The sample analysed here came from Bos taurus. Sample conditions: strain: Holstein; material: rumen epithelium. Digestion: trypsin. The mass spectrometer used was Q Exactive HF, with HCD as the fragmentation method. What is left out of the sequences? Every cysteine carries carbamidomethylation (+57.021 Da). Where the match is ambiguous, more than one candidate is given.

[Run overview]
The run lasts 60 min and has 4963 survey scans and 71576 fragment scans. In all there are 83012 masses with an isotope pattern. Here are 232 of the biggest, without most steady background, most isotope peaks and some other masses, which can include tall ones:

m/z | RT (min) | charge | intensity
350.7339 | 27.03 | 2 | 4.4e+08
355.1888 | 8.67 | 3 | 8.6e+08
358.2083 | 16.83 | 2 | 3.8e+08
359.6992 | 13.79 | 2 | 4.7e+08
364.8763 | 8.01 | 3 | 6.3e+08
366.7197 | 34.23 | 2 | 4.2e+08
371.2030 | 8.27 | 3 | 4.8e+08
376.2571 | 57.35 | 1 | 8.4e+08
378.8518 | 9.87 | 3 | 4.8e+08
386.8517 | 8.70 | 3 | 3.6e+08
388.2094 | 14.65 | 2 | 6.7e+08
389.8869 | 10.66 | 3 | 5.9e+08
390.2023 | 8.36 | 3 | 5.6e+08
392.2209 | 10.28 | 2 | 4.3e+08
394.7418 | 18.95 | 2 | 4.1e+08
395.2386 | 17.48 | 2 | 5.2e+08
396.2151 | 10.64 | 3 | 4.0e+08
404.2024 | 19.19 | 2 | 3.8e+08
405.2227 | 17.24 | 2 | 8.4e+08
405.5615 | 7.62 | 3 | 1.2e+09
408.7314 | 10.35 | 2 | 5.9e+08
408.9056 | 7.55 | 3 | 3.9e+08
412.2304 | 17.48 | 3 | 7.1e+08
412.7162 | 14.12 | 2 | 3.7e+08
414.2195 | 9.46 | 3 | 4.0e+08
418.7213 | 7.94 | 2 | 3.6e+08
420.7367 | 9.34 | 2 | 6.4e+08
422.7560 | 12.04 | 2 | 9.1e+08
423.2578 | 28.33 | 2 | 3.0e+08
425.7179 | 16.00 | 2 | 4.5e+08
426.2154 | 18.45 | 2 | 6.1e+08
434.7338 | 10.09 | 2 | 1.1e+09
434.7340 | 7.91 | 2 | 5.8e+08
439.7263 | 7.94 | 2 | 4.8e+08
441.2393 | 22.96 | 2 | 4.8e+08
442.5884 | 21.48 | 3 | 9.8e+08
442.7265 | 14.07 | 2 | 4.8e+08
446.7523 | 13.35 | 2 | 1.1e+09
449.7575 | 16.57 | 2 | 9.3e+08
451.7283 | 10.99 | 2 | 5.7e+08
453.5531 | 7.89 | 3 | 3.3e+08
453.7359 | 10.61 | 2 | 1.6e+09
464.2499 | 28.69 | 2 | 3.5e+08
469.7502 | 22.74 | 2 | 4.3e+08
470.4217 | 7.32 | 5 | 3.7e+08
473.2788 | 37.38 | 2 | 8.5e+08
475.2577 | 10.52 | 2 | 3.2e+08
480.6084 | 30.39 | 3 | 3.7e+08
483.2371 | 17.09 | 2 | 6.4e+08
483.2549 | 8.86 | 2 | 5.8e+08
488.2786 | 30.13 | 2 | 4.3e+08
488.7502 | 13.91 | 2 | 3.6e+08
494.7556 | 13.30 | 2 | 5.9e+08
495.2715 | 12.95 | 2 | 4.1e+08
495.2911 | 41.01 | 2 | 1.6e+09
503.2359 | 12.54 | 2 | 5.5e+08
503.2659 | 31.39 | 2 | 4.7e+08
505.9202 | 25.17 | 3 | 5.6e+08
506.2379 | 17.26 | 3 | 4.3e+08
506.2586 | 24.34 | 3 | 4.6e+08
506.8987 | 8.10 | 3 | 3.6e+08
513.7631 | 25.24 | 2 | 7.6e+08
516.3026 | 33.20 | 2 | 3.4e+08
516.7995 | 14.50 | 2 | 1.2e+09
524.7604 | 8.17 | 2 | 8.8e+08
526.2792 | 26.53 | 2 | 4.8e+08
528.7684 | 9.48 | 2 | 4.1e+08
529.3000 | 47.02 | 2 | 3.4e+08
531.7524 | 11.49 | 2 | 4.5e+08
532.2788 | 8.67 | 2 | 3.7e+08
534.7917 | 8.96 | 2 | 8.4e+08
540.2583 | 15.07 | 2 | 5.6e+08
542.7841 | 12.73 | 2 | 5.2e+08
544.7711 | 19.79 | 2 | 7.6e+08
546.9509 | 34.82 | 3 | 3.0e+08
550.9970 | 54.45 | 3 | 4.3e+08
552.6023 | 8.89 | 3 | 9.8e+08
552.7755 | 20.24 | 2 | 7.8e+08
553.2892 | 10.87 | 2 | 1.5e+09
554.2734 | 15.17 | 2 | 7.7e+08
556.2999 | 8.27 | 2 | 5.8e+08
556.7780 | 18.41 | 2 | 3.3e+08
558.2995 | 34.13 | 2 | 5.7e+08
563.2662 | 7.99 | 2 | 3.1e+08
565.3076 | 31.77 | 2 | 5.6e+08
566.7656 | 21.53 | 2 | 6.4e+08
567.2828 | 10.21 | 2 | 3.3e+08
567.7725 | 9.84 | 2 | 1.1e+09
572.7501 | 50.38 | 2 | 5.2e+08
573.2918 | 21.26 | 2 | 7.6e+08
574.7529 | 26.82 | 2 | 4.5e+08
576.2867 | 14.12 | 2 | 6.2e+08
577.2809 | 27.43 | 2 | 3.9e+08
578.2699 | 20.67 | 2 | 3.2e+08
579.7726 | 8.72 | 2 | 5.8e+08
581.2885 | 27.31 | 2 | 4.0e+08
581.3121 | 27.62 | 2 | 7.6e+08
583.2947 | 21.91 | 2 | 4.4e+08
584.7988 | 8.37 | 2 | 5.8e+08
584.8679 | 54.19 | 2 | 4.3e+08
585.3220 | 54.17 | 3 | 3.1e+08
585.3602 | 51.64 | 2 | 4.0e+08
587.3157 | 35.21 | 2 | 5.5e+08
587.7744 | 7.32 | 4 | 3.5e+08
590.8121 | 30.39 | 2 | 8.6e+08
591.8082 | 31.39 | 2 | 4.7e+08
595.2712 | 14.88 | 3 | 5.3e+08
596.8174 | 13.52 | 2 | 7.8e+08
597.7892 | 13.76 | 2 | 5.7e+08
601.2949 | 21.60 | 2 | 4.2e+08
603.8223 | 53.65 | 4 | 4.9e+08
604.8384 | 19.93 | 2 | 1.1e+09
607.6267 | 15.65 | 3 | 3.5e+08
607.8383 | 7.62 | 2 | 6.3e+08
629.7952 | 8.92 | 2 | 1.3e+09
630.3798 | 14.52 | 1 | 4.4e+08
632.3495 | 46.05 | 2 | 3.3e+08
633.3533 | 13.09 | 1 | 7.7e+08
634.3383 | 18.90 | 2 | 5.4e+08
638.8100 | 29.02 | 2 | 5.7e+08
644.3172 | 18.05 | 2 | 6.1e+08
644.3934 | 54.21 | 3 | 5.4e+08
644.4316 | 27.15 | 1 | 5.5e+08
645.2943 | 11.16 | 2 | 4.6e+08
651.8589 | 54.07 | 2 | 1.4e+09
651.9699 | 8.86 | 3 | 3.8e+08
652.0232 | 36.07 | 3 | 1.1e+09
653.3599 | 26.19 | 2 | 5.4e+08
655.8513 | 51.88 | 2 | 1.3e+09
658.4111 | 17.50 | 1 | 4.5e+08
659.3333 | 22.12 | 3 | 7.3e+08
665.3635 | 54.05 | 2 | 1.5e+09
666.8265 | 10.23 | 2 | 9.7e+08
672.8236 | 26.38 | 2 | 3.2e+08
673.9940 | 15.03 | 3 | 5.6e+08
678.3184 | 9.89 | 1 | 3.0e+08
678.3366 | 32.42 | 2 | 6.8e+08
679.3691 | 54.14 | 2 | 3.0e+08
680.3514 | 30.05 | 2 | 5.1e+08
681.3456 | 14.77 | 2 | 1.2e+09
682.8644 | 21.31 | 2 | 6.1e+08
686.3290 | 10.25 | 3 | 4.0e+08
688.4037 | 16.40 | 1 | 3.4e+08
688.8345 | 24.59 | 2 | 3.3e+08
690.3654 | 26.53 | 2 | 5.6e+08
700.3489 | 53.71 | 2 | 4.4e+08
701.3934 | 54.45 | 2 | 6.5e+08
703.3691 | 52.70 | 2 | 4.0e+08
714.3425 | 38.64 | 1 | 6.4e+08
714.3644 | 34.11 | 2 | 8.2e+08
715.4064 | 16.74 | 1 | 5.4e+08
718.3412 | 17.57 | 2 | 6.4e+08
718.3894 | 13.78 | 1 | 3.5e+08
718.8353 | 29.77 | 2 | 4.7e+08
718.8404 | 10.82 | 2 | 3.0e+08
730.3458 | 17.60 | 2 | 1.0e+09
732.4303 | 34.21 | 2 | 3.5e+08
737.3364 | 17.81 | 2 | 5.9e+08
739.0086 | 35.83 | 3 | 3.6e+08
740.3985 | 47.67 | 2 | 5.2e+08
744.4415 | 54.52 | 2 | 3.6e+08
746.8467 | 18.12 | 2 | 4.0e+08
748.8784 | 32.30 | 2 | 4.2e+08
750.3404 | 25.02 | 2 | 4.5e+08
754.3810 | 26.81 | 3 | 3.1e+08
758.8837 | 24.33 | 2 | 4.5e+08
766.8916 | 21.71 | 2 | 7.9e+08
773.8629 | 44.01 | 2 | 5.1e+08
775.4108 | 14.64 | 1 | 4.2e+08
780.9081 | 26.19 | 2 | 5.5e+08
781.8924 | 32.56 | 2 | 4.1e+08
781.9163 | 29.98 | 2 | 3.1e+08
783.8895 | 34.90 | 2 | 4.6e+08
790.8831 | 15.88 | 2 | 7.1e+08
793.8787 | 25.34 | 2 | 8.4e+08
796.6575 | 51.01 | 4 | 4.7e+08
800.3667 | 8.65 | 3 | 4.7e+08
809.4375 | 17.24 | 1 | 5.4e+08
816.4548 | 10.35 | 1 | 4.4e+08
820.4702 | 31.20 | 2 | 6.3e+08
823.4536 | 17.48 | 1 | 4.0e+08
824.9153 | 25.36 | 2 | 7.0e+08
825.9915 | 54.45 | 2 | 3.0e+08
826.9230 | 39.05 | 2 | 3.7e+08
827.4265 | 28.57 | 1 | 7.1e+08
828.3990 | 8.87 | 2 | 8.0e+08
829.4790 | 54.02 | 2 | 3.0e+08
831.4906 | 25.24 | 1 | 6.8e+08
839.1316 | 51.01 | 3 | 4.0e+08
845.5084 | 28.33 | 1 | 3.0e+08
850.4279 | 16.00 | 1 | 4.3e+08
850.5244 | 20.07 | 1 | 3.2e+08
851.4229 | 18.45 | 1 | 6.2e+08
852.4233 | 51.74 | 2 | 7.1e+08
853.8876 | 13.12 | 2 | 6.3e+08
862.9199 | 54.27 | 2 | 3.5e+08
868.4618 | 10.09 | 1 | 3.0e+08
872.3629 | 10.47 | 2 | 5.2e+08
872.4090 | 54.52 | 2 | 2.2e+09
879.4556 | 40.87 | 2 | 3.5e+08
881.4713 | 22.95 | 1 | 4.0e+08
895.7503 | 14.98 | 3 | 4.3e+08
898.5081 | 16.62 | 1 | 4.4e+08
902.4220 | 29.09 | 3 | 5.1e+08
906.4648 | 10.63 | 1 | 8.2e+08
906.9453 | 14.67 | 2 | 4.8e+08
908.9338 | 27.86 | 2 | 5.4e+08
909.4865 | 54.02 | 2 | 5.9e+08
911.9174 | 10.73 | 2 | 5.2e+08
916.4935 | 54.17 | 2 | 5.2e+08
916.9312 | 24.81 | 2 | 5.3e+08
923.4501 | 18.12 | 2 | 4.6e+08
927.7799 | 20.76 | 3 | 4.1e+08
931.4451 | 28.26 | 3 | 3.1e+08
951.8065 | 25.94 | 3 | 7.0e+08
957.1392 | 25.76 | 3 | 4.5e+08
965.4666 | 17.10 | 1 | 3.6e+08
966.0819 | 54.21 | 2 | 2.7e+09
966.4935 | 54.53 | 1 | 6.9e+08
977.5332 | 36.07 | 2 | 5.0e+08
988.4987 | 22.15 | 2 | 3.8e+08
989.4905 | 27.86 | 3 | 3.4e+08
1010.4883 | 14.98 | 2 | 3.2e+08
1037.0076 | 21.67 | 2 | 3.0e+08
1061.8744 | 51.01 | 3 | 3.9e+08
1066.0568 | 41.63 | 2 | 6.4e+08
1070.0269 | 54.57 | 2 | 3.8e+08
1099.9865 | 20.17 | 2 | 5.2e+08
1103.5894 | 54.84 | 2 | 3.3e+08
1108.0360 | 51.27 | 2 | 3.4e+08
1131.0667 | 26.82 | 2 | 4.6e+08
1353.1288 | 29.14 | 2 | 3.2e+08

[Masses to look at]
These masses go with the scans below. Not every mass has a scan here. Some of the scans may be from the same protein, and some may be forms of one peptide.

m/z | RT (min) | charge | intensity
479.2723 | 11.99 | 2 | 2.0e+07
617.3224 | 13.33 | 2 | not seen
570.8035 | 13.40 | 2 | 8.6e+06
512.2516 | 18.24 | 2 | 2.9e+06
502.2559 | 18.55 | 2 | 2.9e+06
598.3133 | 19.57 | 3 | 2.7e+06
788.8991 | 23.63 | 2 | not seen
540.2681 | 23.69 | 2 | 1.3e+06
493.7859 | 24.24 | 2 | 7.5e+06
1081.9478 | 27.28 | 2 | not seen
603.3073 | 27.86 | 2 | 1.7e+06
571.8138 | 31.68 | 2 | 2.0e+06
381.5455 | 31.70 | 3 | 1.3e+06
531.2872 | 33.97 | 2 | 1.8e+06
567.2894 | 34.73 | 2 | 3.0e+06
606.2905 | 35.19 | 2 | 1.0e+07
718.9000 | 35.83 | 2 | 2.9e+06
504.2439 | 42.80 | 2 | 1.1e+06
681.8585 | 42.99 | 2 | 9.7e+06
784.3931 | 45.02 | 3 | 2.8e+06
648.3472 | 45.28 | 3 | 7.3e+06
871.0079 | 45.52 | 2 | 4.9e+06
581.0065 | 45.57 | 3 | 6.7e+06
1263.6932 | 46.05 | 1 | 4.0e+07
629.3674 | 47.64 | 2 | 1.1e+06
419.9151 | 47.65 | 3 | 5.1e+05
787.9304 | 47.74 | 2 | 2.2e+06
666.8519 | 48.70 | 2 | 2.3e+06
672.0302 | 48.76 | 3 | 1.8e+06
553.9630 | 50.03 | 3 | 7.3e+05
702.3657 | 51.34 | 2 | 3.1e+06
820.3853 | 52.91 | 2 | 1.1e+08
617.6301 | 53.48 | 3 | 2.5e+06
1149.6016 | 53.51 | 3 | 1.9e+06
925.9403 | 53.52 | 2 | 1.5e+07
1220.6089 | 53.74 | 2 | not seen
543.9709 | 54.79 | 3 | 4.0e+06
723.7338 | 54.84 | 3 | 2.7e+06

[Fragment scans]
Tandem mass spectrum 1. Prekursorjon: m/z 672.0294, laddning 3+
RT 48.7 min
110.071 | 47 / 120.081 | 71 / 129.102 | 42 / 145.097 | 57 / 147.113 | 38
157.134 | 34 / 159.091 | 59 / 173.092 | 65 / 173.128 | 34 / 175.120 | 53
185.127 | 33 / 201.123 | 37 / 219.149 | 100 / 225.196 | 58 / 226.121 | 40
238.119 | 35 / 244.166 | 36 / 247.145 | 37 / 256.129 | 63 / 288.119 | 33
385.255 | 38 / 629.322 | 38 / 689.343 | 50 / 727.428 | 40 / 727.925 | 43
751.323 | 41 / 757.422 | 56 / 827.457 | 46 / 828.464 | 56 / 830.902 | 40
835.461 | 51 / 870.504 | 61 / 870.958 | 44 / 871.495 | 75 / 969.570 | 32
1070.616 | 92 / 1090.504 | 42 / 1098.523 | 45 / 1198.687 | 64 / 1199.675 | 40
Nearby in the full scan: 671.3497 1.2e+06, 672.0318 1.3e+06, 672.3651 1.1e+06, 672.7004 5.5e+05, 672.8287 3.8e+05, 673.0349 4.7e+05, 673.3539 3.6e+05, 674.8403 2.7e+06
Top hit: ATTASEAALQTVIKEDLPR [confident, 99%]
Peak assignments:
y9	1070.616
b2	173.092
y10	1198.687
b3-H2O	256.129
y7	870.504
a2	145.097
y6	757.422
y1	175.120
y15^2	835.461
y13^2 13C	727.925
y13^2	727.428
y5	629.322
y3	385.255
internal-ASE	288.119
y8	969.570

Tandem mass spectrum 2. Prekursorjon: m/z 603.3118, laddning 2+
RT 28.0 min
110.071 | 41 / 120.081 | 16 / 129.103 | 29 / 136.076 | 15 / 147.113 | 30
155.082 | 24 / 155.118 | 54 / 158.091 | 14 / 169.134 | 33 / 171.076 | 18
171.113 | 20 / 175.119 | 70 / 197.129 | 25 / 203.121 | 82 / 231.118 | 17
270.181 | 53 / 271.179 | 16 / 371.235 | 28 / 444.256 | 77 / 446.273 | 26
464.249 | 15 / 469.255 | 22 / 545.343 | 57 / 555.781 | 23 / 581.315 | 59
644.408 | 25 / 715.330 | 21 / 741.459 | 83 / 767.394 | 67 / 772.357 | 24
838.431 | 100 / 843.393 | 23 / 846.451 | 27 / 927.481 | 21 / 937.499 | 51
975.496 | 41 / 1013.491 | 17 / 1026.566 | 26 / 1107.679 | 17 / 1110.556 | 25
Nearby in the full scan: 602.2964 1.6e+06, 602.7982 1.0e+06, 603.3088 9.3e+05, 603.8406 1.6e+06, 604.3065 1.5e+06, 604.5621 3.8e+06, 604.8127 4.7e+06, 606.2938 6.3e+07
Top hit: VMEGSELELAK [probable, 90%]
Peak assignments:
a2	203.121
y9	975.496
y1	147.113
y1-H2O	129.103
y8	846.451
b2	231.118

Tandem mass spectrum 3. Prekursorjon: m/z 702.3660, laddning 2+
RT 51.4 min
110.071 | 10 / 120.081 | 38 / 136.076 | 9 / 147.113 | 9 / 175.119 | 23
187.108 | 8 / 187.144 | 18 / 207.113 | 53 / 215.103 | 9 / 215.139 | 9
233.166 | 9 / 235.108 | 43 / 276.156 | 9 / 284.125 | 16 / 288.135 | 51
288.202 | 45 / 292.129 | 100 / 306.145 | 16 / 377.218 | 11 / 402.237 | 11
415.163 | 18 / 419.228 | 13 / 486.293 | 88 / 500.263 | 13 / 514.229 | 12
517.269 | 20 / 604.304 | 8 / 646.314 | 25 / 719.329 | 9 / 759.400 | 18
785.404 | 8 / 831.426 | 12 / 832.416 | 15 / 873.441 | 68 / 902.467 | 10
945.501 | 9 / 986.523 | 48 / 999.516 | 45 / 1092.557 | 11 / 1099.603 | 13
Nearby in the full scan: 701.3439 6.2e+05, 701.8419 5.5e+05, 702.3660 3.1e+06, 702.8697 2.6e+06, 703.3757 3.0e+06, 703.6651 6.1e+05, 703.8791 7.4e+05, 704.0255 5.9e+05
Top hit: SFGLPADMVPLEK [confident, 99%]
Peak assignments:
b3	292.129
y4	486.293
a2	207.113
y9	999.516
b2	235.108
F immonium	120.081
internal-PADM	415.163
internal-PAD	284.125
y9^2	500.263
y7	831.426
y8	902.467
y1	147.113
y2	276.156

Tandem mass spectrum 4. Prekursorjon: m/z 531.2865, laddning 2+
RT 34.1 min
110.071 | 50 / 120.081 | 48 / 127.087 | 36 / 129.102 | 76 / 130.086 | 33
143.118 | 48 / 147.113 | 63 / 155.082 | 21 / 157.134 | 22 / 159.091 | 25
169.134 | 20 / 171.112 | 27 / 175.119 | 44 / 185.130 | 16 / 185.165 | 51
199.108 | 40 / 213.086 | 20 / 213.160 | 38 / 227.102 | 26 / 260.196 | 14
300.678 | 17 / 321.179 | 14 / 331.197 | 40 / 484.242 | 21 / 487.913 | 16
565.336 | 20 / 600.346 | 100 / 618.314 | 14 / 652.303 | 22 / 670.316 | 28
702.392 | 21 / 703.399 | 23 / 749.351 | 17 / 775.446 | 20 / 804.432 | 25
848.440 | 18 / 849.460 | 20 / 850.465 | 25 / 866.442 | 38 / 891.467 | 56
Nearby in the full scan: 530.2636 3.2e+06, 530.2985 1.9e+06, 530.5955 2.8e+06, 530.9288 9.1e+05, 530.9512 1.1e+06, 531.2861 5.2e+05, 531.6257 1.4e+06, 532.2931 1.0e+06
Top hit: GLSGFPQSLR [probable, 90%]
Peak assignments:
y5	600.346
y8	891.467
a2	143.118
F immonium	120.081
y1	175.119
b7-NH3	670.316
b2	171.112
y7	804.432
y5^2	300.678

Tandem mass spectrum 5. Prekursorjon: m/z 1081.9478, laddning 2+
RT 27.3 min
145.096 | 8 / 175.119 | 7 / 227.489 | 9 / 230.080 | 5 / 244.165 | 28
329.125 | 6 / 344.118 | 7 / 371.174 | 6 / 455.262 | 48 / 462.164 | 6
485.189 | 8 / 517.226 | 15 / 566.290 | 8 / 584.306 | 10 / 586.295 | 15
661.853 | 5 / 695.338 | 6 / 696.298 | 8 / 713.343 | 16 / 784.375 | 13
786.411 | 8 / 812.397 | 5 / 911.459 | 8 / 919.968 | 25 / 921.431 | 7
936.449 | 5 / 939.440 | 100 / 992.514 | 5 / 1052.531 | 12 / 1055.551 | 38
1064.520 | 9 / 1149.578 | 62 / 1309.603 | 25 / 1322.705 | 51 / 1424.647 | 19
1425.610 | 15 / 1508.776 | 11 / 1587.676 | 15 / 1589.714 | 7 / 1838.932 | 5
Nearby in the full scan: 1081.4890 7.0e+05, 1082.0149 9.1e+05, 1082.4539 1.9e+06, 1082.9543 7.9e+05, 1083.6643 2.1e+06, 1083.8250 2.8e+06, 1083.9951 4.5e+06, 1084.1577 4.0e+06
Top hit: MTNN(+0.98)NYDCPLPEEEPNPK [probable, 85%] or MTN(+0.98)NNYDCPLPEEEPNPK [unlikely, 10%]
Peak assignments (top candidate):
y8	939.440
y10	1149.578
y4	455.262
y2	244.165
y11	1309.603
y12	1424.647
y6	713.343
y13	1587.676
y9	1052.531
y5	584.306
internal-PEEE	485.189
y5-H2O	566.290
internal-NN(+0.98)N	344.118
y8-H2O	921.431
b4	462.164
internal-CPL	371.174
b3-H2O	329.125
y6-H2O	695.338

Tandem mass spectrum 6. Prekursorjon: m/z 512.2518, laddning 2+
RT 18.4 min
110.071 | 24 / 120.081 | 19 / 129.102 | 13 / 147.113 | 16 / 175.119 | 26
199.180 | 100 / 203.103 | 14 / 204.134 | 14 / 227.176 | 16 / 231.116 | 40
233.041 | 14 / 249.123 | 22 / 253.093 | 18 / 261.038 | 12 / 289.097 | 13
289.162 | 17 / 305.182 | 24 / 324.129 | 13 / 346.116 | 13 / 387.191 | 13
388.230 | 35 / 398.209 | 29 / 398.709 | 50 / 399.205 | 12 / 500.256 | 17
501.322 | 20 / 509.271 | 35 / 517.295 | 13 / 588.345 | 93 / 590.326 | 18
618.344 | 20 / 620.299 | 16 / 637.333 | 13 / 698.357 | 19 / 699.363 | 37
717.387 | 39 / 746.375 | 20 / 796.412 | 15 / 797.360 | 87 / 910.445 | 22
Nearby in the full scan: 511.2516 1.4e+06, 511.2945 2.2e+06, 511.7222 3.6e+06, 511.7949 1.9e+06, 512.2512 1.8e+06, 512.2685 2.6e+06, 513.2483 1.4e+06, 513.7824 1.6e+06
Top hit: EFETLQEK [probable, 90%]
Peak assignments:
a2	249.123
y5	618.344
F immonium	120.081
b5	620.299
y1	147.113
y4	517.295
y1-H2O	129.102
y3-NH3	387.191

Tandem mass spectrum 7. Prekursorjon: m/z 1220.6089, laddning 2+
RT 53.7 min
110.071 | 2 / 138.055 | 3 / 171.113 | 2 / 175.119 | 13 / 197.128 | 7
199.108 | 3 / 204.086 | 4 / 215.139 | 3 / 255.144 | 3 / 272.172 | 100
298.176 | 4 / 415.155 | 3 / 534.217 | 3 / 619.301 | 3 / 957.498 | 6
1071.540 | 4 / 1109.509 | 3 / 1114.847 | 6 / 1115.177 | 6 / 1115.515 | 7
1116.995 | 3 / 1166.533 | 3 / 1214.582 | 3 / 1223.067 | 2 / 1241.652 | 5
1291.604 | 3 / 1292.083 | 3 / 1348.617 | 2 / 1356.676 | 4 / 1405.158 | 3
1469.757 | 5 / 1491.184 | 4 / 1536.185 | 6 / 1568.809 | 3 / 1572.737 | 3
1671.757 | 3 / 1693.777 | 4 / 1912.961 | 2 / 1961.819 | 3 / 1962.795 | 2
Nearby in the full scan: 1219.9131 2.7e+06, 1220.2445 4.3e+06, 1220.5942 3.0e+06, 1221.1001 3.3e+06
Top hit: NANDITNEVLDGLNPIQTDVER [probable, 90%]
Peak assignments:
y1	175.119
y8	957.498
y13	1469.757
y11	1241.652
y9	1071.540
y12	1356.676
b4	415.155
y5	619.301
y14	1568.809
y17	1912.961

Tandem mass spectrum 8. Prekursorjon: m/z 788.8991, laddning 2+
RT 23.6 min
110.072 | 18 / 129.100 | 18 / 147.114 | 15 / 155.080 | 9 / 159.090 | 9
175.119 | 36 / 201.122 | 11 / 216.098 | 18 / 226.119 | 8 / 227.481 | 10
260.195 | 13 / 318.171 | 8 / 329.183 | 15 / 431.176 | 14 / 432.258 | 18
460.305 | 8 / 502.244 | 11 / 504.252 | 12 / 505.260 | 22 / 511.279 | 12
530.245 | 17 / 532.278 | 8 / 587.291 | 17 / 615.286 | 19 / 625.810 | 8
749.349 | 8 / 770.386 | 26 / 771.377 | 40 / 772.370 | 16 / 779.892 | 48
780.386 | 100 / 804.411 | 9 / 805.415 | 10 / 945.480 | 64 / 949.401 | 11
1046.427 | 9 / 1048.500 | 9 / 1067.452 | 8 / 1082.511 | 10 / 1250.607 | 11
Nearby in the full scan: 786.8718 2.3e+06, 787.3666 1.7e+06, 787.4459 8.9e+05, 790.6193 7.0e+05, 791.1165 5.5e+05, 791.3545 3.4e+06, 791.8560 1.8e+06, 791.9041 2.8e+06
Top hit: QPTPAHPVMADLSGR [probable, 90%]
Peak assignments:
precursor-NH3^2	780.386
y9	945.480
precursor-H2O^2	779.892
y1	175.119
b6-NH3	615.286
y4	432.258
H immonium	110.072
internal-PTPAH	504.252
y12	1250.607
internal-LS	201.122
b2	226.119
y7	749.349
y12^2	625.810

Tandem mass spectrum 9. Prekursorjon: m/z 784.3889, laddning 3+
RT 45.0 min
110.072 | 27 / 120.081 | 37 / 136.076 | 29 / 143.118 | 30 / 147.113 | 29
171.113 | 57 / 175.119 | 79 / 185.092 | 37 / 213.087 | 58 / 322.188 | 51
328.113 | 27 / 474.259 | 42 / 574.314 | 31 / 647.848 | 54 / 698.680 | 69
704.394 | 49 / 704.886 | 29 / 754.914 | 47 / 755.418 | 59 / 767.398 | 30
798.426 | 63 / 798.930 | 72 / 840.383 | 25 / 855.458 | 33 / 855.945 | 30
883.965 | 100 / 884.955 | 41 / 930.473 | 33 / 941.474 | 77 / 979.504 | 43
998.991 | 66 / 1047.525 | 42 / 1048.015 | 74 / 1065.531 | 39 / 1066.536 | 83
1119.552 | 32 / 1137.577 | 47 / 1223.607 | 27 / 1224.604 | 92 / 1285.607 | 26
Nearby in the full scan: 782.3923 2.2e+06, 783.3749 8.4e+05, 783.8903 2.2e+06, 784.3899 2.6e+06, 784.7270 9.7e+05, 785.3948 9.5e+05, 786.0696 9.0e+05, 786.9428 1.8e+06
Top hit: LGSPDDGNSTLFSLPGYRPTTR [confident, 99%]
Peak assignments:
y16^2	883.965
y1	175.119
y17^2	941.474
y14^2 13C	798.930
y19^3	698.680
y18^2	998.991
y14^2	798.426
y13^2 13C	755.418
internal-PD	213.087
b2	171.113
y11^2	647.848
y12^2	704.394
y13^2	754.914
y19^2	1047.525
y4	474.259
F immonium	120.081
internal-SP	185.092
y8-NH3	930.473
y15^2	855.458
y21^2	1119.552
y10^2	574.314
a2	143.118
Y immonium	136.076
internal-PDD	328.113

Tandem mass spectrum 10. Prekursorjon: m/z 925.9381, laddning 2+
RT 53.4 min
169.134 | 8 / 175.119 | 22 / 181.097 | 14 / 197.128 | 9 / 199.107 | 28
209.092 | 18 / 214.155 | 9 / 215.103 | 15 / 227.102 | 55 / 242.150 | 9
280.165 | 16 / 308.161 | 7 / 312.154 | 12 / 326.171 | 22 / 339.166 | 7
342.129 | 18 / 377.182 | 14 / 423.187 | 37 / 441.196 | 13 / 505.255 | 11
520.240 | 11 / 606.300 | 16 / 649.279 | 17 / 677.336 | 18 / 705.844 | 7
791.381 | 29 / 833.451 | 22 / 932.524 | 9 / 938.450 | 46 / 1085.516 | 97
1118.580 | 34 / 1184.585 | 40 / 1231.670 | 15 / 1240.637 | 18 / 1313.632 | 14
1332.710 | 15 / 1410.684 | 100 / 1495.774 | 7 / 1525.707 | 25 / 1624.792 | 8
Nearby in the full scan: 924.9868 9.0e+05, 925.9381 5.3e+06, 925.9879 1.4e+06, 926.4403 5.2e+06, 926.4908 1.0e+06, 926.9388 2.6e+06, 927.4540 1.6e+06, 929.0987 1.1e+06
Top hit: EPVDPEVFFNATGCLR [confident, 99%]
Peak assignments:
y12	1410.684
y9	1085.516
b2	227.102
y8	938.450
y10	1184.585
b4-H2O	423.187
y7	791.381
a2	199.107
y13	1525.707
b3	326.171
y1	175.119
b2-H2O	209.092
y6	677.336
internal-DPE	342.129
b6-H2O	649.279
y5	606.300
internal-VD	215.103
y11	1313.632
b4	441.196
internal-PVD	312.154
y4	505.255
b5-H2O	520.240
internal-PV	197.128
internal-PV-CO	169.134
y12^2	705.844
b3-H2O	308.161

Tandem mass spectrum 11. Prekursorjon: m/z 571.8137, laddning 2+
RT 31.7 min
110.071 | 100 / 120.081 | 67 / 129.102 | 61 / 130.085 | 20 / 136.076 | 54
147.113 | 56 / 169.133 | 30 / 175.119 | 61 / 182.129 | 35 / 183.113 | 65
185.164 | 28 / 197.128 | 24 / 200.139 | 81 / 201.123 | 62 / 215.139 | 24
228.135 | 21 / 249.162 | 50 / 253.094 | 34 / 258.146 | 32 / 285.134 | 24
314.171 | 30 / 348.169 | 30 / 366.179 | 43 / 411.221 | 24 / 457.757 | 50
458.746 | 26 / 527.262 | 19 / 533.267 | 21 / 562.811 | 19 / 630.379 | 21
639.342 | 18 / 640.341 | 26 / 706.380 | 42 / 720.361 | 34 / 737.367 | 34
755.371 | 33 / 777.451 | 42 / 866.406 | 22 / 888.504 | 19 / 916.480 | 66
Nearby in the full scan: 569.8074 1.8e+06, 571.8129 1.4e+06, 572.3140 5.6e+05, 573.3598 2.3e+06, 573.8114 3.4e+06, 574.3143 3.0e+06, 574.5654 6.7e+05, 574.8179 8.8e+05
Top hit: EVHFLELQK [confident, 99%]
Peak assignments:
H immonium	110.071
F immonium	120.081
a2	201.123
y1-H2O	129.102
y1	147.113
y7^2	457.757
b3	366.179
y6	777.451
b6-H2O	737.367
b6	755.371
y2-NH3	258.146
b3-H2O	348.169
y5	630.379
y1-NH3	130.085
internal-HFLE	527.262
precursor-H2O^2	562.811

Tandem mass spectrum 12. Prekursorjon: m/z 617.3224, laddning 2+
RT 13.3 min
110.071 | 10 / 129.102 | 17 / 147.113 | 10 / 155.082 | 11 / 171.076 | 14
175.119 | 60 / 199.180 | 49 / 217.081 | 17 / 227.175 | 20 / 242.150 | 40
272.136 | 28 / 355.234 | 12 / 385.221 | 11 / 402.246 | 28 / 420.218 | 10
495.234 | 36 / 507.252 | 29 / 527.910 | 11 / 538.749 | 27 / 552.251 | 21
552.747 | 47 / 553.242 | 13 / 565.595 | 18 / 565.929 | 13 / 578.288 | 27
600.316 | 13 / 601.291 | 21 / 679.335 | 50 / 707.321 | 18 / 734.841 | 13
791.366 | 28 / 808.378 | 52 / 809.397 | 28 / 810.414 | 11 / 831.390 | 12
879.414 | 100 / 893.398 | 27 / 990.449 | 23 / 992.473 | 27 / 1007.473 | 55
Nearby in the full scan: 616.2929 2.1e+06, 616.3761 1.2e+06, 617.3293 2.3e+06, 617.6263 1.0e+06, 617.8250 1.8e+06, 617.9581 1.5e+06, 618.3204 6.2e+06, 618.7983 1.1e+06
Top hit: LLQAETASSSAR [confident, 99%]
Peak assignments:
y9	879.414
y1	175.119
y10	1007.473
y8	808.378
y7	679.335
a2	199.180
internal-LQ	242.150
y10-H2O^2	495.234
y5	507.252
y6	578.288
y10-NH3	990.449
b2	227.175
b3	355.234
y4	420.218

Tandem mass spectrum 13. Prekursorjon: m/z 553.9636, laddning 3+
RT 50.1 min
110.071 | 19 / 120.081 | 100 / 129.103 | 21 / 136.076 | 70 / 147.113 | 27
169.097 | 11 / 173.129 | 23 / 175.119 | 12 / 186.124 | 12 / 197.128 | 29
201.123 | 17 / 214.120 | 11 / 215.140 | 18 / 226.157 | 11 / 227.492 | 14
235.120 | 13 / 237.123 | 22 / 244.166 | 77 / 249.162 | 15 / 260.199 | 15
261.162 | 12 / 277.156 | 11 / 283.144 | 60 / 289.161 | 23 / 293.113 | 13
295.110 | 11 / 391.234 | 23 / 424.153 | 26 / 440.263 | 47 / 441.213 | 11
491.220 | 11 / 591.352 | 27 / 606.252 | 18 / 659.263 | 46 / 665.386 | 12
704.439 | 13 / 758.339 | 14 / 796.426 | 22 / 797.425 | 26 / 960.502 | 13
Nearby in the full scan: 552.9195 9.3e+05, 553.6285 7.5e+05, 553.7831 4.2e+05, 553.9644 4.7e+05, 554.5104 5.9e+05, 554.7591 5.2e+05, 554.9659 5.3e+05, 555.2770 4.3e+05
Top hit: no confident match

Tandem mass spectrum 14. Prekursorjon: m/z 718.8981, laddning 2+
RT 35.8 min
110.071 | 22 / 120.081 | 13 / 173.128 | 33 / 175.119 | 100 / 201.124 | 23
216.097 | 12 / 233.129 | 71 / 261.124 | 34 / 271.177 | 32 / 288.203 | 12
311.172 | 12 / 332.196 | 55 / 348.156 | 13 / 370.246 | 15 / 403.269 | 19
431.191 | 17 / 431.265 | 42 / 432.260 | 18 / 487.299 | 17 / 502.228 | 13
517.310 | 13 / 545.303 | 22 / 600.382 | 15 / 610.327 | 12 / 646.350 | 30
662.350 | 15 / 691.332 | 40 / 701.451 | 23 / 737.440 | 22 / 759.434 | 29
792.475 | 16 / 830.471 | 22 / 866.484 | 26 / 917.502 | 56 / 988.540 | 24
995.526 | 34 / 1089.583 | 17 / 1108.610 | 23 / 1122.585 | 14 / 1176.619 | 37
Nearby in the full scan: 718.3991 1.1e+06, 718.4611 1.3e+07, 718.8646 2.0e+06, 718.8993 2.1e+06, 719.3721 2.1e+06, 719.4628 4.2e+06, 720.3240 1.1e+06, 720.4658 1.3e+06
Top hit: LSQLEEHLAQLR [confident, 99%]
Peak assignments:
y1	175.119
y8	995.526
a2	173.128
y2-NH3	271.177
y7	866.484
y9	1108.610
b2	201.124
H immonium	110.071
y6	737.440
y4	487.299
y5	600.382
y11^2	662.350
y2	288.203
y10-NH3^2	610.327
b3-H2O	311.172

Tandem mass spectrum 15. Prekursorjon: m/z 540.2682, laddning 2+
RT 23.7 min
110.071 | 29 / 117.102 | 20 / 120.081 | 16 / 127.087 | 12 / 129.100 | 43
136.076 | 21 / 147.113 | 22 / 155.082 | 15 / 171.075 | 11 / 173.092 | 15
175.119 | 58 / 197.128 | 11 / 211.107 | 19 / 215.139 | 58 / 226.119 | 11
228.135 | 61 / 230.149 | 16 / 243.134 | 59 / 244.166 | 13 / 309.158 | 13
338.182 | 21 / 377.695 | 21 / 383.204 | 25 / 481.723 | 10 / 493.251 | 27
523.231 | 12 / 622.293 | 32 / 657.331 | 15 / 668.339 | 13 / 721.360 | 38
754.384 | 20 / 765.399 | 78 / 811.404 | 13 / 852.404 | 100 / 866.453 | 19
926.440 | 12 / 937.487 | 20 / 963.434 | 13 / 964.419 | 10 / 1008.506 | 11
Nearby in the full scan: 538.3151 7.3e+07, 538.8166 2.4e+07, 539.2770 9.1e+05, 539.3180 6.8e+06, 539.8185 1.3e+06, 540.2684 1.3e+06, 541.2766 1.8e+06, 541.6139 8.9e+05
Top hit: VQMVEGNFR [confident, 99%]
Peak assignments:
y7	852.404
b2	228.135
y1	175.119
y6	721.360
y5	622.293
y4	493.251
b2-NH3	211.107
F immonium	120.081
y8-NH3	963.434

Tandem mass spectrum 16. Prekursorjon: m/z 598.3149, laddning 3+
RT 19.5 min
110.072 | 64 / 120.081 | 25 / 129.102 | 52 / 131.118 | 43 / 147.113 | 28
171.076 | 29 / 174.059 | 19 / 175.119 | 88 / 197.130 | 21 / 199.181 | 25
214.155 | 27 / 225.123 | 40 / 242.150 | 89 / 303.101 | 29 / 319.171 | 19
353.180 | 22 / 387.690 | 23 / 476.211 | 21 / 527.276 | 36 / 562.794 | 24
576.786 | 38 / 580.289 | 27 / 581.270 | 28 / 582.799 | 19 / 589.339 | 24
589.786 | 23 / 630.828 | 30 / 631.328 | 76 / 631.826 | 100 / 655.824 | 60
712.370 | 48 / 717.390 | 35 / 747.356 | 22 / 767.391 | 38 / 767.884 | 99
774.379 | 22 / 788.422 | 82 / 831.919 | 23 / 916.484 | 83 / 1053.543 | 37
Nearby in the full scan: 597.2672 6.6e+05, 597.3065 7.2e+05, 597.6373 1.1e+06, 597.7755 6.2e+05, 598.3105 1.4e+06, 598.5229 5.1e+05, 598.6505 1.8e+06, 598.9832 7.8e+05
Top hit: LQQLGEAHQAQTEALR [confident, 99%]
Peak assignments:
y14-NH3^2	767.884
b2	242.150
y1	175.119
y8	916.484
y7	788.422
H immonium	110.072
y12^2	655.824
y13^2	712.370
b2-NH3	225.123
y14-H2O^2	767.391
y9	1053.543
y9^2	527.276
y6	717.390
a2	214.155
y10^2	562.794
y15-NH3^2	831.919
b3-NH3	353.180

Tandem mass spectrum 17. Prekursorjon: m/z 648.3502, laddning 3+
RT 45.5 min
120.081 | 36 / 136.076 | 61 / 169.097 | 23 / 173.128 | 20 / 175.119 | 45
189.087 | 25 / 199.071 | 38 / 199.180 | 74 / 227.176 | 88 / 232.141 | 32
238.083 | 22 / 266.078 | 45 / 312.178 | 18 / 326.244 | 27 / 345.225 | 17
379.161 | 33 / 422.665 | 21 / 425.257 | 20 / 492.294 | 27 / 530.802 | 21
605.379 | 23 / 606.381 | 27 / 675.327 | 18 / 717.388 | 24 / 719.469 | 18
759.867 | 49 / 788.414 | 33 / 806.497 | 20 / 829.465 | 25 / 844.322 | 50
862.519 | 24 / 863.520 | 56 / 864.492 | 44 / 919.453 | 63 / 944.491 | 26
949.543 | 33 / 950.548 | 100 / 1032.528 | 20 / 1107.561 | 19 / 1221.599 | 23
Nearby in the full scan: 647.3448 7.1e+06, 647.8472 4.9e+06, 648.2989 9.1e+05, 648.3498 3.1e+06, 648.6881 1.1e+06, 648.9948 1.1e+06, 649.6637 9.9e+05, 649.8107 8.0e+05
Top hit: ILVVPAENYDYQILHR [confident, 99%]
Peak assignments:
b2	227.176
a2	199.180
Y immonium	136.076
y12^2	759.867
y1	175.119
b3	326.244
y7	944.491
y6	829.465
y9	1221.599
y3	425.257
y8	1107.561
y2	312.178
Likely co-fragmented peptide: DTQSGSLLFIGR, charge 2, m/z 647.34; its peaks: y2 232.141, y3 345.225, y4 492.294, y5 605.379, y8 862.519, y9 949.543

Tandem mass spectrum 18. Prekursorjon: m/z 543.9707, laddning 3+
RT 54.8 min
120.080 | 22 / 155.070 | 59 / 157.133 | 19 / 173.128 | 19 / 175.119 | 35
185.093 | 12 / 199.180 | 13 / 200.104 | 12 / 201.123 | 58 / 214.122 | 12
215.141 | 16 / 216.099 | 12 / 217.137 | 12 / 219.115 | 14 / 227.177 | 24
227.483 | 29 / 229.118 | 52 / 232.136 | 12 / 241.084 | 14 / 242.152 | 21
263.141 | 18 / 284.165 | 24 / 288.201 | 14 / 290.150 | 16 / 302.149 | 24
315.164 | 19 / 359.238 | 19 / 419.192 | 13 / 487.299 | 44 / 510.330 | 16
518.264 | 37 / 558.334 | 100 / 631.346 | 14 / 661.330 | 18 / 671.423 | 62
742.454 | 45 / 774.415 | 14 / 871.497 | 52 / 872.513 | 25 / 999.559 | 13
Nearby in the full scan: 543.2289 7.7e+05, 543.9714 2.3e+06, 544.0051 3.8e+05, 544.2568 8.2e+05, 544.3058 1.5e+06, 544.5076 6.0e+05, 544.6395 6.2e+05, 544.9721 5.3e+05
Top hit: VEFAALQEALAQALR [confident, 99%]
Peak assignments:
y5	558.334
y6	671.423
a2	201.123
y8	871.497
b2	229.118
y7	742.454
y4	487.299
b5	518.264
y1	175.119
F immonium	120.080
y3	359.238
internal-FAA	290.150
y2	288.201
b6	631.346
internal-FA	219.115
y9	999.559
internal-EFAA	419.192
internal-AQ	200.104

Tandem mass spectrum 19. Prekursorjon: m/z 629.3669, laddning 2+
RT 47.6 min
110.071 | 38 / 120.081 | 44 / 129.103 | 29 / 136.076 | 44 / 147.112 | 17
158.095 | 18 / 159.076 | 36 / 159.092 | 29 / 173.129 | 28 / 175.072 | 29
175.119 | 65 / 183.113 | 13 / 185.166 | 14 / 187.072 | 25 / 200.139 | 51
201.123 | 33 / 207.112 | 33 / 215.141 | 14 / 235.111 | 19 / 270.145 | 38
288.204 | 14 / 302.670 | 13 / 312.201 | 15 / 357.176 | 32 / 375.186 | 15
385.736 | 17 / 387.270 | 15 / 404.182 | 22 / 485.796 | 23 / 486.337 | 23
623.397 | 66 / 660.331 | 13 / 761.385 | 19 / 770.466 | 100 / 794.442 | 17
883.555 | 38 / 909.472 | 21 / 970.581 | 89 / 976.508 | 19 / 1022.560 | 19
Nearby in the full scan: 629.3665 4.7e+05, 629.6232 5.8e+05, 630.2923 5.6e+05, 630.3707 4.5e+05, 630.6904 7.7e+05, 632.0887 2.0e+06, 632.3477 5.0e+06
Top hit: SSLSLFHVVLR [confident, 99%]
Peak assignments:
y6	770.466
y8	970.581
y5	623.397
y1	175.119
F immonium	120.081
b3-H2O	270.145
H immonium	110.071
y7	883.555
internal-SL	201.123
b4-H2O	357.176
b2	175.072
internal-SL-CO	173.129
y8^2	485.796
y4	486.337
y1-NH3	158.095
y6^2	385.736
y5^2	312.201
b4	375.186
y3	387.270
y2	288.204
internal-SL-H2O	183.113

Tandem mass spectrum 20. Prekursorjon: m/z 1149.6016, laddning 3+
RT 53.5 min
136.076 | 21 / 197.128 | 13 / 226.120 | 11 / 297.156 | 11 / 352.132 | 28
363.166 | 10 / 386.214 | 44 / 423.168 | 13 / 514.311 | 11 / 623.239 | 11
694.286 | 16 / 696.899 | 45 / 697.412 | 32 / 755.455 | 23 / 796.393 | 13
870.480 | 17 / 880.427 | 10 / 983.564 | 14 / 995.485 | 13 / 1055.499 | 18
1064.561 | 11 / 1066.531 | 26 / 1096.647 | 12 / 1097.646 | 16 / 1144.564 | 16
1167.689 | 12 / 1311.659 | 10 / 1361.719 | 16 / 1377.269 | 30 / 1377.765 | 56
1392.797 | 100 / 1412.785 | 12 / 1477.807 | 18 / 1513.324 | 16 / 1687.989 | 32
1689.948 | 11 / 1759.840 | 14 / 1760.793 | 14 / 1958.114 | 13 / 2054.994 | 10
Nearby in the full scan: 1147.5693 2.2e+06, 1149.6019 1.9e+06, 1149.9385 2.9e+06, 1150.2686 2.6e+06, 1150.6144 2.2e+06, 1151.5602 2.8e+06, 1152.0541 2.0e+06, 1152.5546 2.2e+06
Top hit: MGYAAEAPYDAIHVGAAAPVVPQALIDQLKPGGR [probable, 90%]
Peak assignments:
y13	1392.797
y27^2 13C	1377.765
y13^2	696.899
y4	386.214
y16	1687.989
y27^2	1377.269
b3	352.132
y7	755.455
Y immonium	136.076
y8	870.480
y22^2	1097.646
b7	694.286
b18	1759.840
y9	983.564
b4	423.168
y20	1958.114
internal-PV	197.128
y28^2	1412.785
y11	1167.689
y10	1096.647
internal-PQ	226.120
y5	514.311
b6	623.239
internal-PQA	297.156
b21	2054.994
internal-GYAA	363.166

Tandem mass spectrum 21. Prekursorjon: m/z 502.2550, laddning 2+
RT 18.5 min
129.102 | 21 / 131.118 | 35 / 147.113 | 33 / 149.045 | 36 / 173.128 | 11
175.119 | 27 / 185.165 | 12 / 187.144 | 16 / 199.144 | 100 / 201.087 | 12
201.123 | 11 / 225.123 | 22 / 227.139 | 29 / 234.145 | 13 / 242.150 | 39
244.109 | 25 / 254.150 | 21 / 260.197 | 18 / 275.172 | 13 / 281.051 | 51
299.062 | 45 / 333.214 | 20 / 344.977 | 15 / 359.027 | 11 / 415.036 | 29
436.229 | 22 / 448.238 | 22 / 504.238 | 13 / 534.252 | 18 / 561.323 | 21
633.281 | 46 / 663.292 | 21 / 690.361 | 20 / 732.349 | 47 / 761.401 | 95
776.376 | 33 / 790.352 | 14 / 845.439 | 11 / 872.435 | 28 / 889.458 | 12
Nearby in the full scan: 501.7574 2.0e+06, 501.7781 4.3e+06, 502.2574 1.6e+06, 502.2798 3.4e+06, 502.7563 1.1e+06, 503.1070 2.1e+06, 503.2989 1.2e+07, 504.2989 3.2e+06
Top hit: ASLVEEAER [confident, 99%]
Peak assignments:
y6	732.349
y5	633.281
y1	175.119
y4-NH3^2	244.109
b3-H2O	254.150
y4	504.238
y7	845.439
Likely co-fragmented peptide: LQAEIDSVK, charge 2, m/z 501.78; its peaks: y1 147.113, b2 242.150, y3 333.214, y4 448.238, y5 561.323, y6 690.361, y7 761.401, y8 889.458

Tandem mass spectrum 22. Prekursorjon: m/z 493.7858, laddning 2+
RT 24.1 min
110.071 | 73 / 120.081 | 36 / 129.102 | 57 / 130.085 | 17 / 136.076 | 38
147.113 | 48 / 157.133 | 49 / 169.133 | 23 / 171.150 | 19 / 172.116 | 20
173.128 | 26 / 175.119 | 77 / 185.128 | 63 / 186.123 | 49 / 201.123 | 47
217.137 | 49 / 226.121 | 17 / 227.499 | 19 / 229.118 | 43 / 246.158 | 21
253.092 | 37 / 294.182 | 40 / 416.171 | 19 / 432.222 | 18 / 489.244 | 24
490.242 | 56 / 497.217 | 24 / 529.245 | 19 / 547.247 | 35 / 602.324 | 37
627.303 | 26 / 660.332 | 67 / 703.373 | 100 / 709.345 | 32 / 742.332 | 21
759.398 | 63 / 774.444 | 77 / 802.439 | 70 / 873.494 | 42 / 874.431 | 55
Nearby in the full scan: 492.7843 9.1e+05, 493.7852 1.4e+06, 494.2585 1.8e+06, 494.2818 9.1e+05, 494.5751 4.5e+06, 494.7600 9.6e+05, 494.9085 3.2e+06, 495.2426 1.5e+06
Top hit: LAVTLNEAR [confident, 99%]
Peak assignments:
y6	703.373
y1	175.119
y7	802.439
b2	185.128
a2	157.133
y8	873.494
y5	602.324
y4	489.244
y2	246.158
Likely co-fragmented peptide: LDVLDQER, charge 2, m/z 494.26; its peaks: b2 229.118, y3 432.222, y4 547.247, y5 660.332, y6 759.398, y7 874.431

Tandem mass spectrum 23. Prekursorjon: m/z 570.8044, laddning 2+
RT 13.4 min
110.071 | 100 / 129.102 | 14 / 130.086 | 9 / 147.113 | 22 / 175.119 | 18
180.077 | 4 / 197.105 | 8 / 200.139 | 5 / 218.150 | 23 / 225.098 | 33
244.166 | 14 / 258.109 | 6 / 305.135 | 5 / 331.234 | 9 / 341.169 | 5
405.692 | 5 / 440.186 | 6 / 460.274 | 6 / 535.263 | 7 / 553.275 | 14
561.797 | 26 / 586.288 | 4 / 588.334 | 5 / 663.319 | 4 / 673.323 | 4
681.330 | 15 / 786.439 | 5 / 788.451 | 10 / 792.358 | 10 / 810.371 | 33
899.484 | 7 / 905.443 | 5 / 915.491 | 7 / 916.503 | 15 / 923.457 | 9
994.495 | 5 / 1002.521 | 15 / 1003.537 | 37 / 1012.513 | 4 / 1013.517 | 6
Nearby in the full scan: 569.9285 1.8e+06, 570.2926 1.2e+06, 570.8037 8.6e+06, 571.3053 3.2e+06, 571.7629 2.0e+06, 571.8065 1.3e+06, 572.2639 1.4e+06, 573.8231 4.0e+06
Top hit: HSQSLQELAK [confident, 99%]
Peak assignments:
H immonium	110.071
y9	1003.537
b7	810.371
b2	225.098
precursor-H2O^2	561.797
y2	218.150
y1	147.113
b6	681.330
y8	916.503
y1-H2O	129.102
b5	553.275
y7	788.451
b7-H2O	792.358
y3	331.234
y1-NH3	130.086
b8	923.457
a2	197.105
y8-NH3	899.484
b5-H2O	535.263
internal-QE	258.109
y4	460.274
b4	440.186
b7^2	405.692
b9	994.495
b6^2	341.169
y2-H2O	200.139
b8-H2O	905.443
y5	588.334
b6-H2O	663.319

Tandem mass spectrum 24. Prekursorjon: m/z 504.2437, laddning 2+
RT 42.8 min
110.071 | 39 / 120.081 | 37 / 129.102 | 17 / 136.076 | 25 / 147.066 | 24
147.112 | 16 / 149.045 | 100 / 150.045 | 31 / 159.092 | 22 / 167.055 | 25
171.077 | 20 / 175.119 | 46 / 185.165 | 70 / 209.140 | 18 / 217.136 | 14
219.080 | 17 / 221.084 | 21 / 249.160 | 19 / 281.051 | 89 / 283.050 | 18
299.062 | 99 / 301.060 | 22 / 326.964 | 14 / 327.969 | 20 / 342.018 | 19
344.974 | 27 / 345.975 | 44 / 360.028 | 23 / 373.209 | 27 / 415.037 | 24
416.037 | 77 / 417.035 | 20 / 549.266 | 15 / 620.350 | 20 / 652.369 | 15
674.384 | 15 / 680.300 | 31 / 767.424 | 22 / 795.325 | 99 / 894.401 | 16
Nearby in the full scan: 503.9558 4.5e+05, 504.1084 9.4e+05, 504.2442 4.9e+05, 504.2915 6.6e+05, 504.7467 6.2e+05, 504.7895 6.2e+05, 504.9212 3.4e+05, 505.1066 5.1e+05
Top hit: LVDMMGWR [confident, 99%]
Peak assignments:
y6	795.325
a2	185.165
y1	175.119
y5	680.300
W immonium	159.092
y7	894.401
y4	549.266

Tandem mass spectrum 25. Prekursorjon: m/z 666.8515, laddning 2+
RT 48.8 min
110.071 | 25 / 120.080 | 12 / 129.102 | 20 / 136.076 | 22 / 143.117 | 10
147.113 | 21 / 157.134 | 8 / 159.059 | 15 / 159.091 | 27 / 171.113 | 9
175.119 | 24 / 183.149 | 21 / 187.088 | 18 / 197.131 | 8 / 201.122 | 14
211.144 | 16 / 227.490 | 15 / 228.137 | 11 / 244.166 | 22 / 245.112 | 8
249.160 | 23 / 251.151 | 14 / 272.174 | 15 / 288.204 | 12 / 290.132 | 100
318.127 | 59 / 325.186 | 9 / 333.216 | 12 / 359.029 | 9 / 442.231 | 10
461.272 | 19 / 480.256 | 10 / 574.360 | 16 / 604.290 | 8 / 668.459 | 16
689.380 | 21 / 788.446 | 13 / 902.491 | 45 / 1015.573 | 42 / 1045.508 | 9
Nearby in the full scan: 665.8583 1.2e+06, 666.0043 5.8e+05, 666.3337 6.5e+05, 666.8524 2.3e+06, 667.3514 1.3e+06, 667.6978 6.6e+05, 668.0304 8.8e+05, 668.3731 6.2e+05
Top hit: MWINVDIQSVK [confident, 99%]
Peak assignments:
a2	290.132
b2	318.127
y8	902.491
y9	1015.573
W immonium	159.091
y6	689.380
y1	147.113
y1-H2O	129.102
y4	461.272
y5	574.360
y7	788.446
y3	333.216
internal-INVD	442.231

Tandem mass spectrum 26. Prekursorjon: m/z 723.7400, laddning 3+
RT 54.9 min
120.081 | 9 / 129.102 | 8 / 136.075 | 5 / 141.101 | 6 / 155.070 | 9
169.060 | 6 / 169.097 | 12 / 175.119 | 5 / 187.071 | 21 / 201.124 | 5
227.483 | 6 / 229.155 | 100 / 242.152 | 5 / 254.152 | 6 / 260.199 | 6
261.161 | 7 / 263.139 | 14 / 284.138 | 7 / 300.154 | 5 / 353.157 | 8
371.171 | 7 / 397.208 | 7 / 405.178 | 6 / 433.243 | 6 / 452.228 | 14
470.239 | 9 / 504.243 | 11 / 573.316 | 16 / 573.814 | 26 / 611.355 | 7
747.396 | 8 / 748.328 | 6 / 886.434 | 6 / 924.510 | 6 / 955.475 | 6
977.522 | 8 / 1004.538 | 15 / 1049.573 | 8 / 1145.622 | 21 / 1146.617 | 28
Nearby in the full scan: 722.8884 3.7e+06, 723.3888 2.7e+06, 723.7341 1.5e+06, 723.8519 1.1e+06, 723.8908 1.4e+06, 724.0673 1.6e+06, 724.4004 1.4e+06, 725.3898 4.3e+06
Top hit: QQLAGLIAELQGSLSNLSQAK [probable, 90%]
Peak assignments:
y10	1004.538
y7	747.396
y1-H2O	129.102
b6	611.355
b9	924.510
y4	433.243
y2-NH3	201.124

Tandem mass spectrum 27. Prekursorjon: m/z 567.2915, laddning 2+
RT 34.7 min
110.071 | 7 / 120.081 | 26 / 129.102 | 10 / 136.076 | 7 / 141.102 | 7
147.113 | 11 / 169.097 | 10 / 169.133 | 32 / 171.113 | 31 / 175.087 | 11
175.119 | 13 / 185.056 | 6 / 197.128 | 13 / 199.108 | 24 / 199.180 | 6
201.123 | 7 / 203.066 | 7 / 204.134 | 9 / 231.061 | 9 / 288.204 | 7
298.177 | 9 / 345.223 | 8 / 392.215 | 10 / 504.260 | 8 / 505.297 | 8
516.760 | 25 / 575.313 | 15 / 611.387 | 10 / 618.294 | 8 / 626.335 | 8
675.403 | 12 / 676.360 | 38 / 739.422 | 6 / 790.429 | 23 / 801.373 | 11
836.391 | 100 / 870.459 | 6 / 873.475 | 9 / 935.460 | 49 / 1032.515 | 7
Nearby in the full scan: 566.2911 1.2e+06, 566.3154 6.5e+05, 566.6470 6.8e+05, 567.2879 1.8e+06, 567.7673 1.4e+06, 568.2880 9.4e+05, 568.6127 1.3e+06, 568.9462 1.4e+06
Top hit: DDIDGIISSAK [probable, 90%]
Peak assignments:
y8	790.429
y7	675.403
y1	147.113
y1-H2O	129.102
y4	392.215
b2	231.061
y5	505.297
y2-NH3	201.123
a2	203.066

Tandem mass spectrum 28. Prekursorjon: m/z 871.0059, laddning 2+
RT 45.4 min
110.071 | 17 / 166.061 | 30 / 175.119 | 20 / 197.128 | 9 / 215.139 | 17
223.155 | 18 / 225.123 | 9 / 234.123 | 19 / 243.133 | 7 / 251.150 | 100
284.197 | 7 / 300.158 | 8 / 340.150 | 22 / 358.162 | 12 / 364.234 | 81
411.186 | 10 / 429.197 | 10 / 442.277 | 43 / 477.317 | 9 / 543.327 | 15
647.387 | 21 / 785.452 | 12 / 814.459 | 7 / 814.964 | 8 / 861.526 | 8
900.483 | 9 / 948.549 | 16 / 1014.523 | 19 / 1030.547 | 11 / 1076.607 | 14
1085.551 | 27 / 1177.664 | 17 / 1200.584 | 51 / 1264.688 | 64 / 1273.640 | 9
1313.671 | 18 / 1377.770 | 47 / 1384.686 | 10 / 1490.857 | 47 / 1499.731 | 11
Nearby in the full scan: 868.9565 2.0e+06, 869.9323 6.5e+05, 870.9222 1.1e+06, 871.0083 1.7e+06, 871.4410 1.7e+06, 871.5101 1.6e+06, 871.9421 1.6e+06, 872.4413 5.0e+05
Top hit: IHLISTQSTIPYVLR [confident, 99%]
Peak assignments:
b2	251.150
b3	364.234
y11	1264.688
y13	1490.857
y12	1377.770
y5	647.387
y1	175.119
a2	223.155
y10	1177.664
internal-TI	215.139
H immonium	110.071
y8	948.549
y9	1076.607
internal-TI-H2O	197.128
b4	477.317
y14^2 13C	814.964
y7	861.526
y14^2	814.459

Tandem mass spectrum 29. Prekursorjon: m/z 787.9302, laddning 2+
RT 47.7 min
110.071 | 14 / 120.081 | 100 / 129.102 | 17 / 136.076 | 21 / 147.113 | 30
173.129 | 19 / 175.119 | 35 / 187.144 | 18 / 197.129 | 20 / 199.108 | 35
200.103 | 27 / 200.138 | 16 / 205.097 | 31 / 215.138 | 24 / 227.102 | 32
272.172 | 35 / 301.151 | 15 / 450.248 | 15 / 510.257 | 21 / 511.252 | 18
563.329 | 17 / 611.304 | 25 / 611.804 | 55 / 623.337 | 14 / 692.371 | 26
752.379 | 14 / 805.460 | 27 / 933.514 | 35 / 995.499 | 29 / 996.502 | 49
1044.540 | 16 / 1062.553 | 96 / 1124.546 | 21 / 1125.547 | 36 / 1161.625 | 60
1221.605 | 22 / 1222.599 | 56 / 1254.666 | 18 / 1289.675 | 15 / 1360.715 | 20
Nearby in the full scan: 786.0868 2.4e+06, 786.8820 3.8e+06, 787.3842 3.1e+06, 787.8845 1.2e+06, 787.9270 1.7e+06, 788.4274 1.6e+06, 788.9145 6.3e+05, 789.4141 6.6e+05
Top hit: LTAQVEQLELFQR [confident, 99%]
Peak assignments:
F immonium	120.081
y8	1062.553
y9	1161.625
y1	175.119
y7	933.514
b9-NH3	995.499
internal-AQ	200.103
y6	805.460
y5	692.371
b2	215.138
b2-H2O	197.129
y11	1360.715
b11-H2O	1254.666
a2	187.144
y4	563.329
y8-H2O	1044.540
y3	450.248
internal-TAQ	301.151
y10	1289.675
Likely co-fragmented peptide: FGFPEGSVELYAEK, charge 2, m/z 786.88; its peaks: y1 147.113, b2 205.097, y4 510.257, y5 623.337, y6 752.379, y10 1124.546, y11 1221.605

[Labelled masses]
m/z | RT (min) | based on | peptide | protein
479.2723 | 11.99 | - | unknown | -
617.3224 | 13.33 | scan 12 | LLQAETASSSAR | NUMA1
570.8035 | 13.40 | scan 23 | HSQSLQELAK | LAMA3
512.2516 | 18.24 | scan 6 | EFETLQEK | LAMA3
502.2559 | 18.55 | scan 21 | ASLVEEAER | LAMA3
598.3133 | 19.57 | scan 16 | LQQLGEAHQAQTEALR | NUMA1
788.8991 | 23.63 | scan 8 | QPTPAHPVMADLSGR | LAMA3
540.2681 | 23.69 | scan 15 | VQMVEGNFR | LAMA3
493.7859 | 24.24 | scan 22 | LAVTLNEAR | LAMA3
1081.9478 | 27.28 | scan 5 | MTNN(+0.98)NYDCPLPEEEPNPK (site uncertain) | PKP1
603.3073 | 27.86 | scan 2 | VMEGSELELAK | NUMA1
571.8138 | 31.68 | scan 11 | EVHFLELQK | NUMA1
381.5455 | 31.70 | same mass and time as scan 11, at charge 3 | EVHFLELQK | NUMA1
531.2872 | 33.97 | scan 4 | GLSGFPQSLR | LAMA3
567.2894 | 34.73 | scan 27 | DDIDGIISSAK | LAMA3
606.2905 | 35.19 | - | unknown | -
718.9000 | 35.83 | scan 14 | LSQLEEHLAQLR | NUMA1
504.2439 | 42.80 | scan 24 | LVDMMGWR | LAMA3
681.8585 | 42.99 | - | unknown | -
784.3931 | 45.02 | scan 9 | LGSPDDGNSTLFSLPGYRPTTR | NUMA1
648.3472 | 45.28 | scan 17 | ILVVPAENYDYQILHR | LAMA3
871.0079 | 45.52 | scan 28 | IHLISTQSTIPYVLR | a variant or close relative of FGG
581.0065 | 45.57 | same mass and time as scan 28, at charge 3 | IHLISTQSTIPYVLR | a variant or close relative of FGG
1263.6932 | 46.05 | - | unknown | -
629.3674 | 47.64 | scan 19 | SSLSLFHVVLR | LAMA3
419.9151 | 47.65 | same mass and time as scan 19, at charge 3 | SSLSLFHVVLR | LAMA3
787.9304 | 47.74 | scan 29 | LTAQVEQLELFQR | NUMA1
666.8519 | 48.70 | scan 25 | MWINVDIQSVK | LAMA3
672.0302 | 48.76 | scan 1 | ATTASEAALQTVIKEDLPR | LAMA3
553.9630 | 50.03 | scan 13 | unknown | -
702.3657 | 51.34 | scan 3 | SFGLPADMVPLEK | LAMA3
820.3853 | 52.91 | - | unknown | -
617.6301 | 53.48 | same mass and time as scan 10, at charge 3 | EPVDPEVFFNATGCLR | PKP1
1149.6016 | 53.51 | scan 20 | MGYAAEAPYDAIHVGAAAPVVPQALIDQLKPGGR | PCMT1
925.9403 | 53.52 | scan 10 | EPVDPEVFFNATGCLR | PKP1
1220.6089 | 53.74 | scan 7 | NANDITNEVLDGLNPIQTDVER | LAMA3
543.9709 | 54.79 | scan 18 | VEFAALQEALAQALR | NUMA1
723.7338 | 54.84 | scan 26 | QQLAGLIAELQGSLSNLSQAK | NUMA1

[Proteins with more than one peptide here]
- Scans 1, 3, 4, 6, 7, 8, 15, 17, 19, 21, 22, 23, 24, 25 and 27: 15 peptides of Laminin subunit alpha-3 (LAMA3, A0AAA9RWY8). These scans cover residues 776-786, 925-939, 1203-1218, 1474-1481, 1541-1553, 1584-1592, 1900-1907, 2110-2118, 2135-2153, 2195-2213, 2278-2288, 2293-2314, 2692-2702 and 2876-2885 of its 3334 residues.
- Scans 2, 9, 11, 12, 14, 16, 18, 26 and 29: 9 peptides of Nuclear mitotic apparatus protein 1 (NUMA1, A0ABI0P0E9). These scans cover residues 87-97, 178-186, 386-397, 461-481, 770-785, 1042-1056, 1270-1281, 1532-1544 and 1858-1879 of its 2114 residues.
- Scans 5 and 10: 2 peptides of Plakophilin-1 (PKP1, Q28161). These scans cover residues 397-412 and 501-518 of its 727 residues.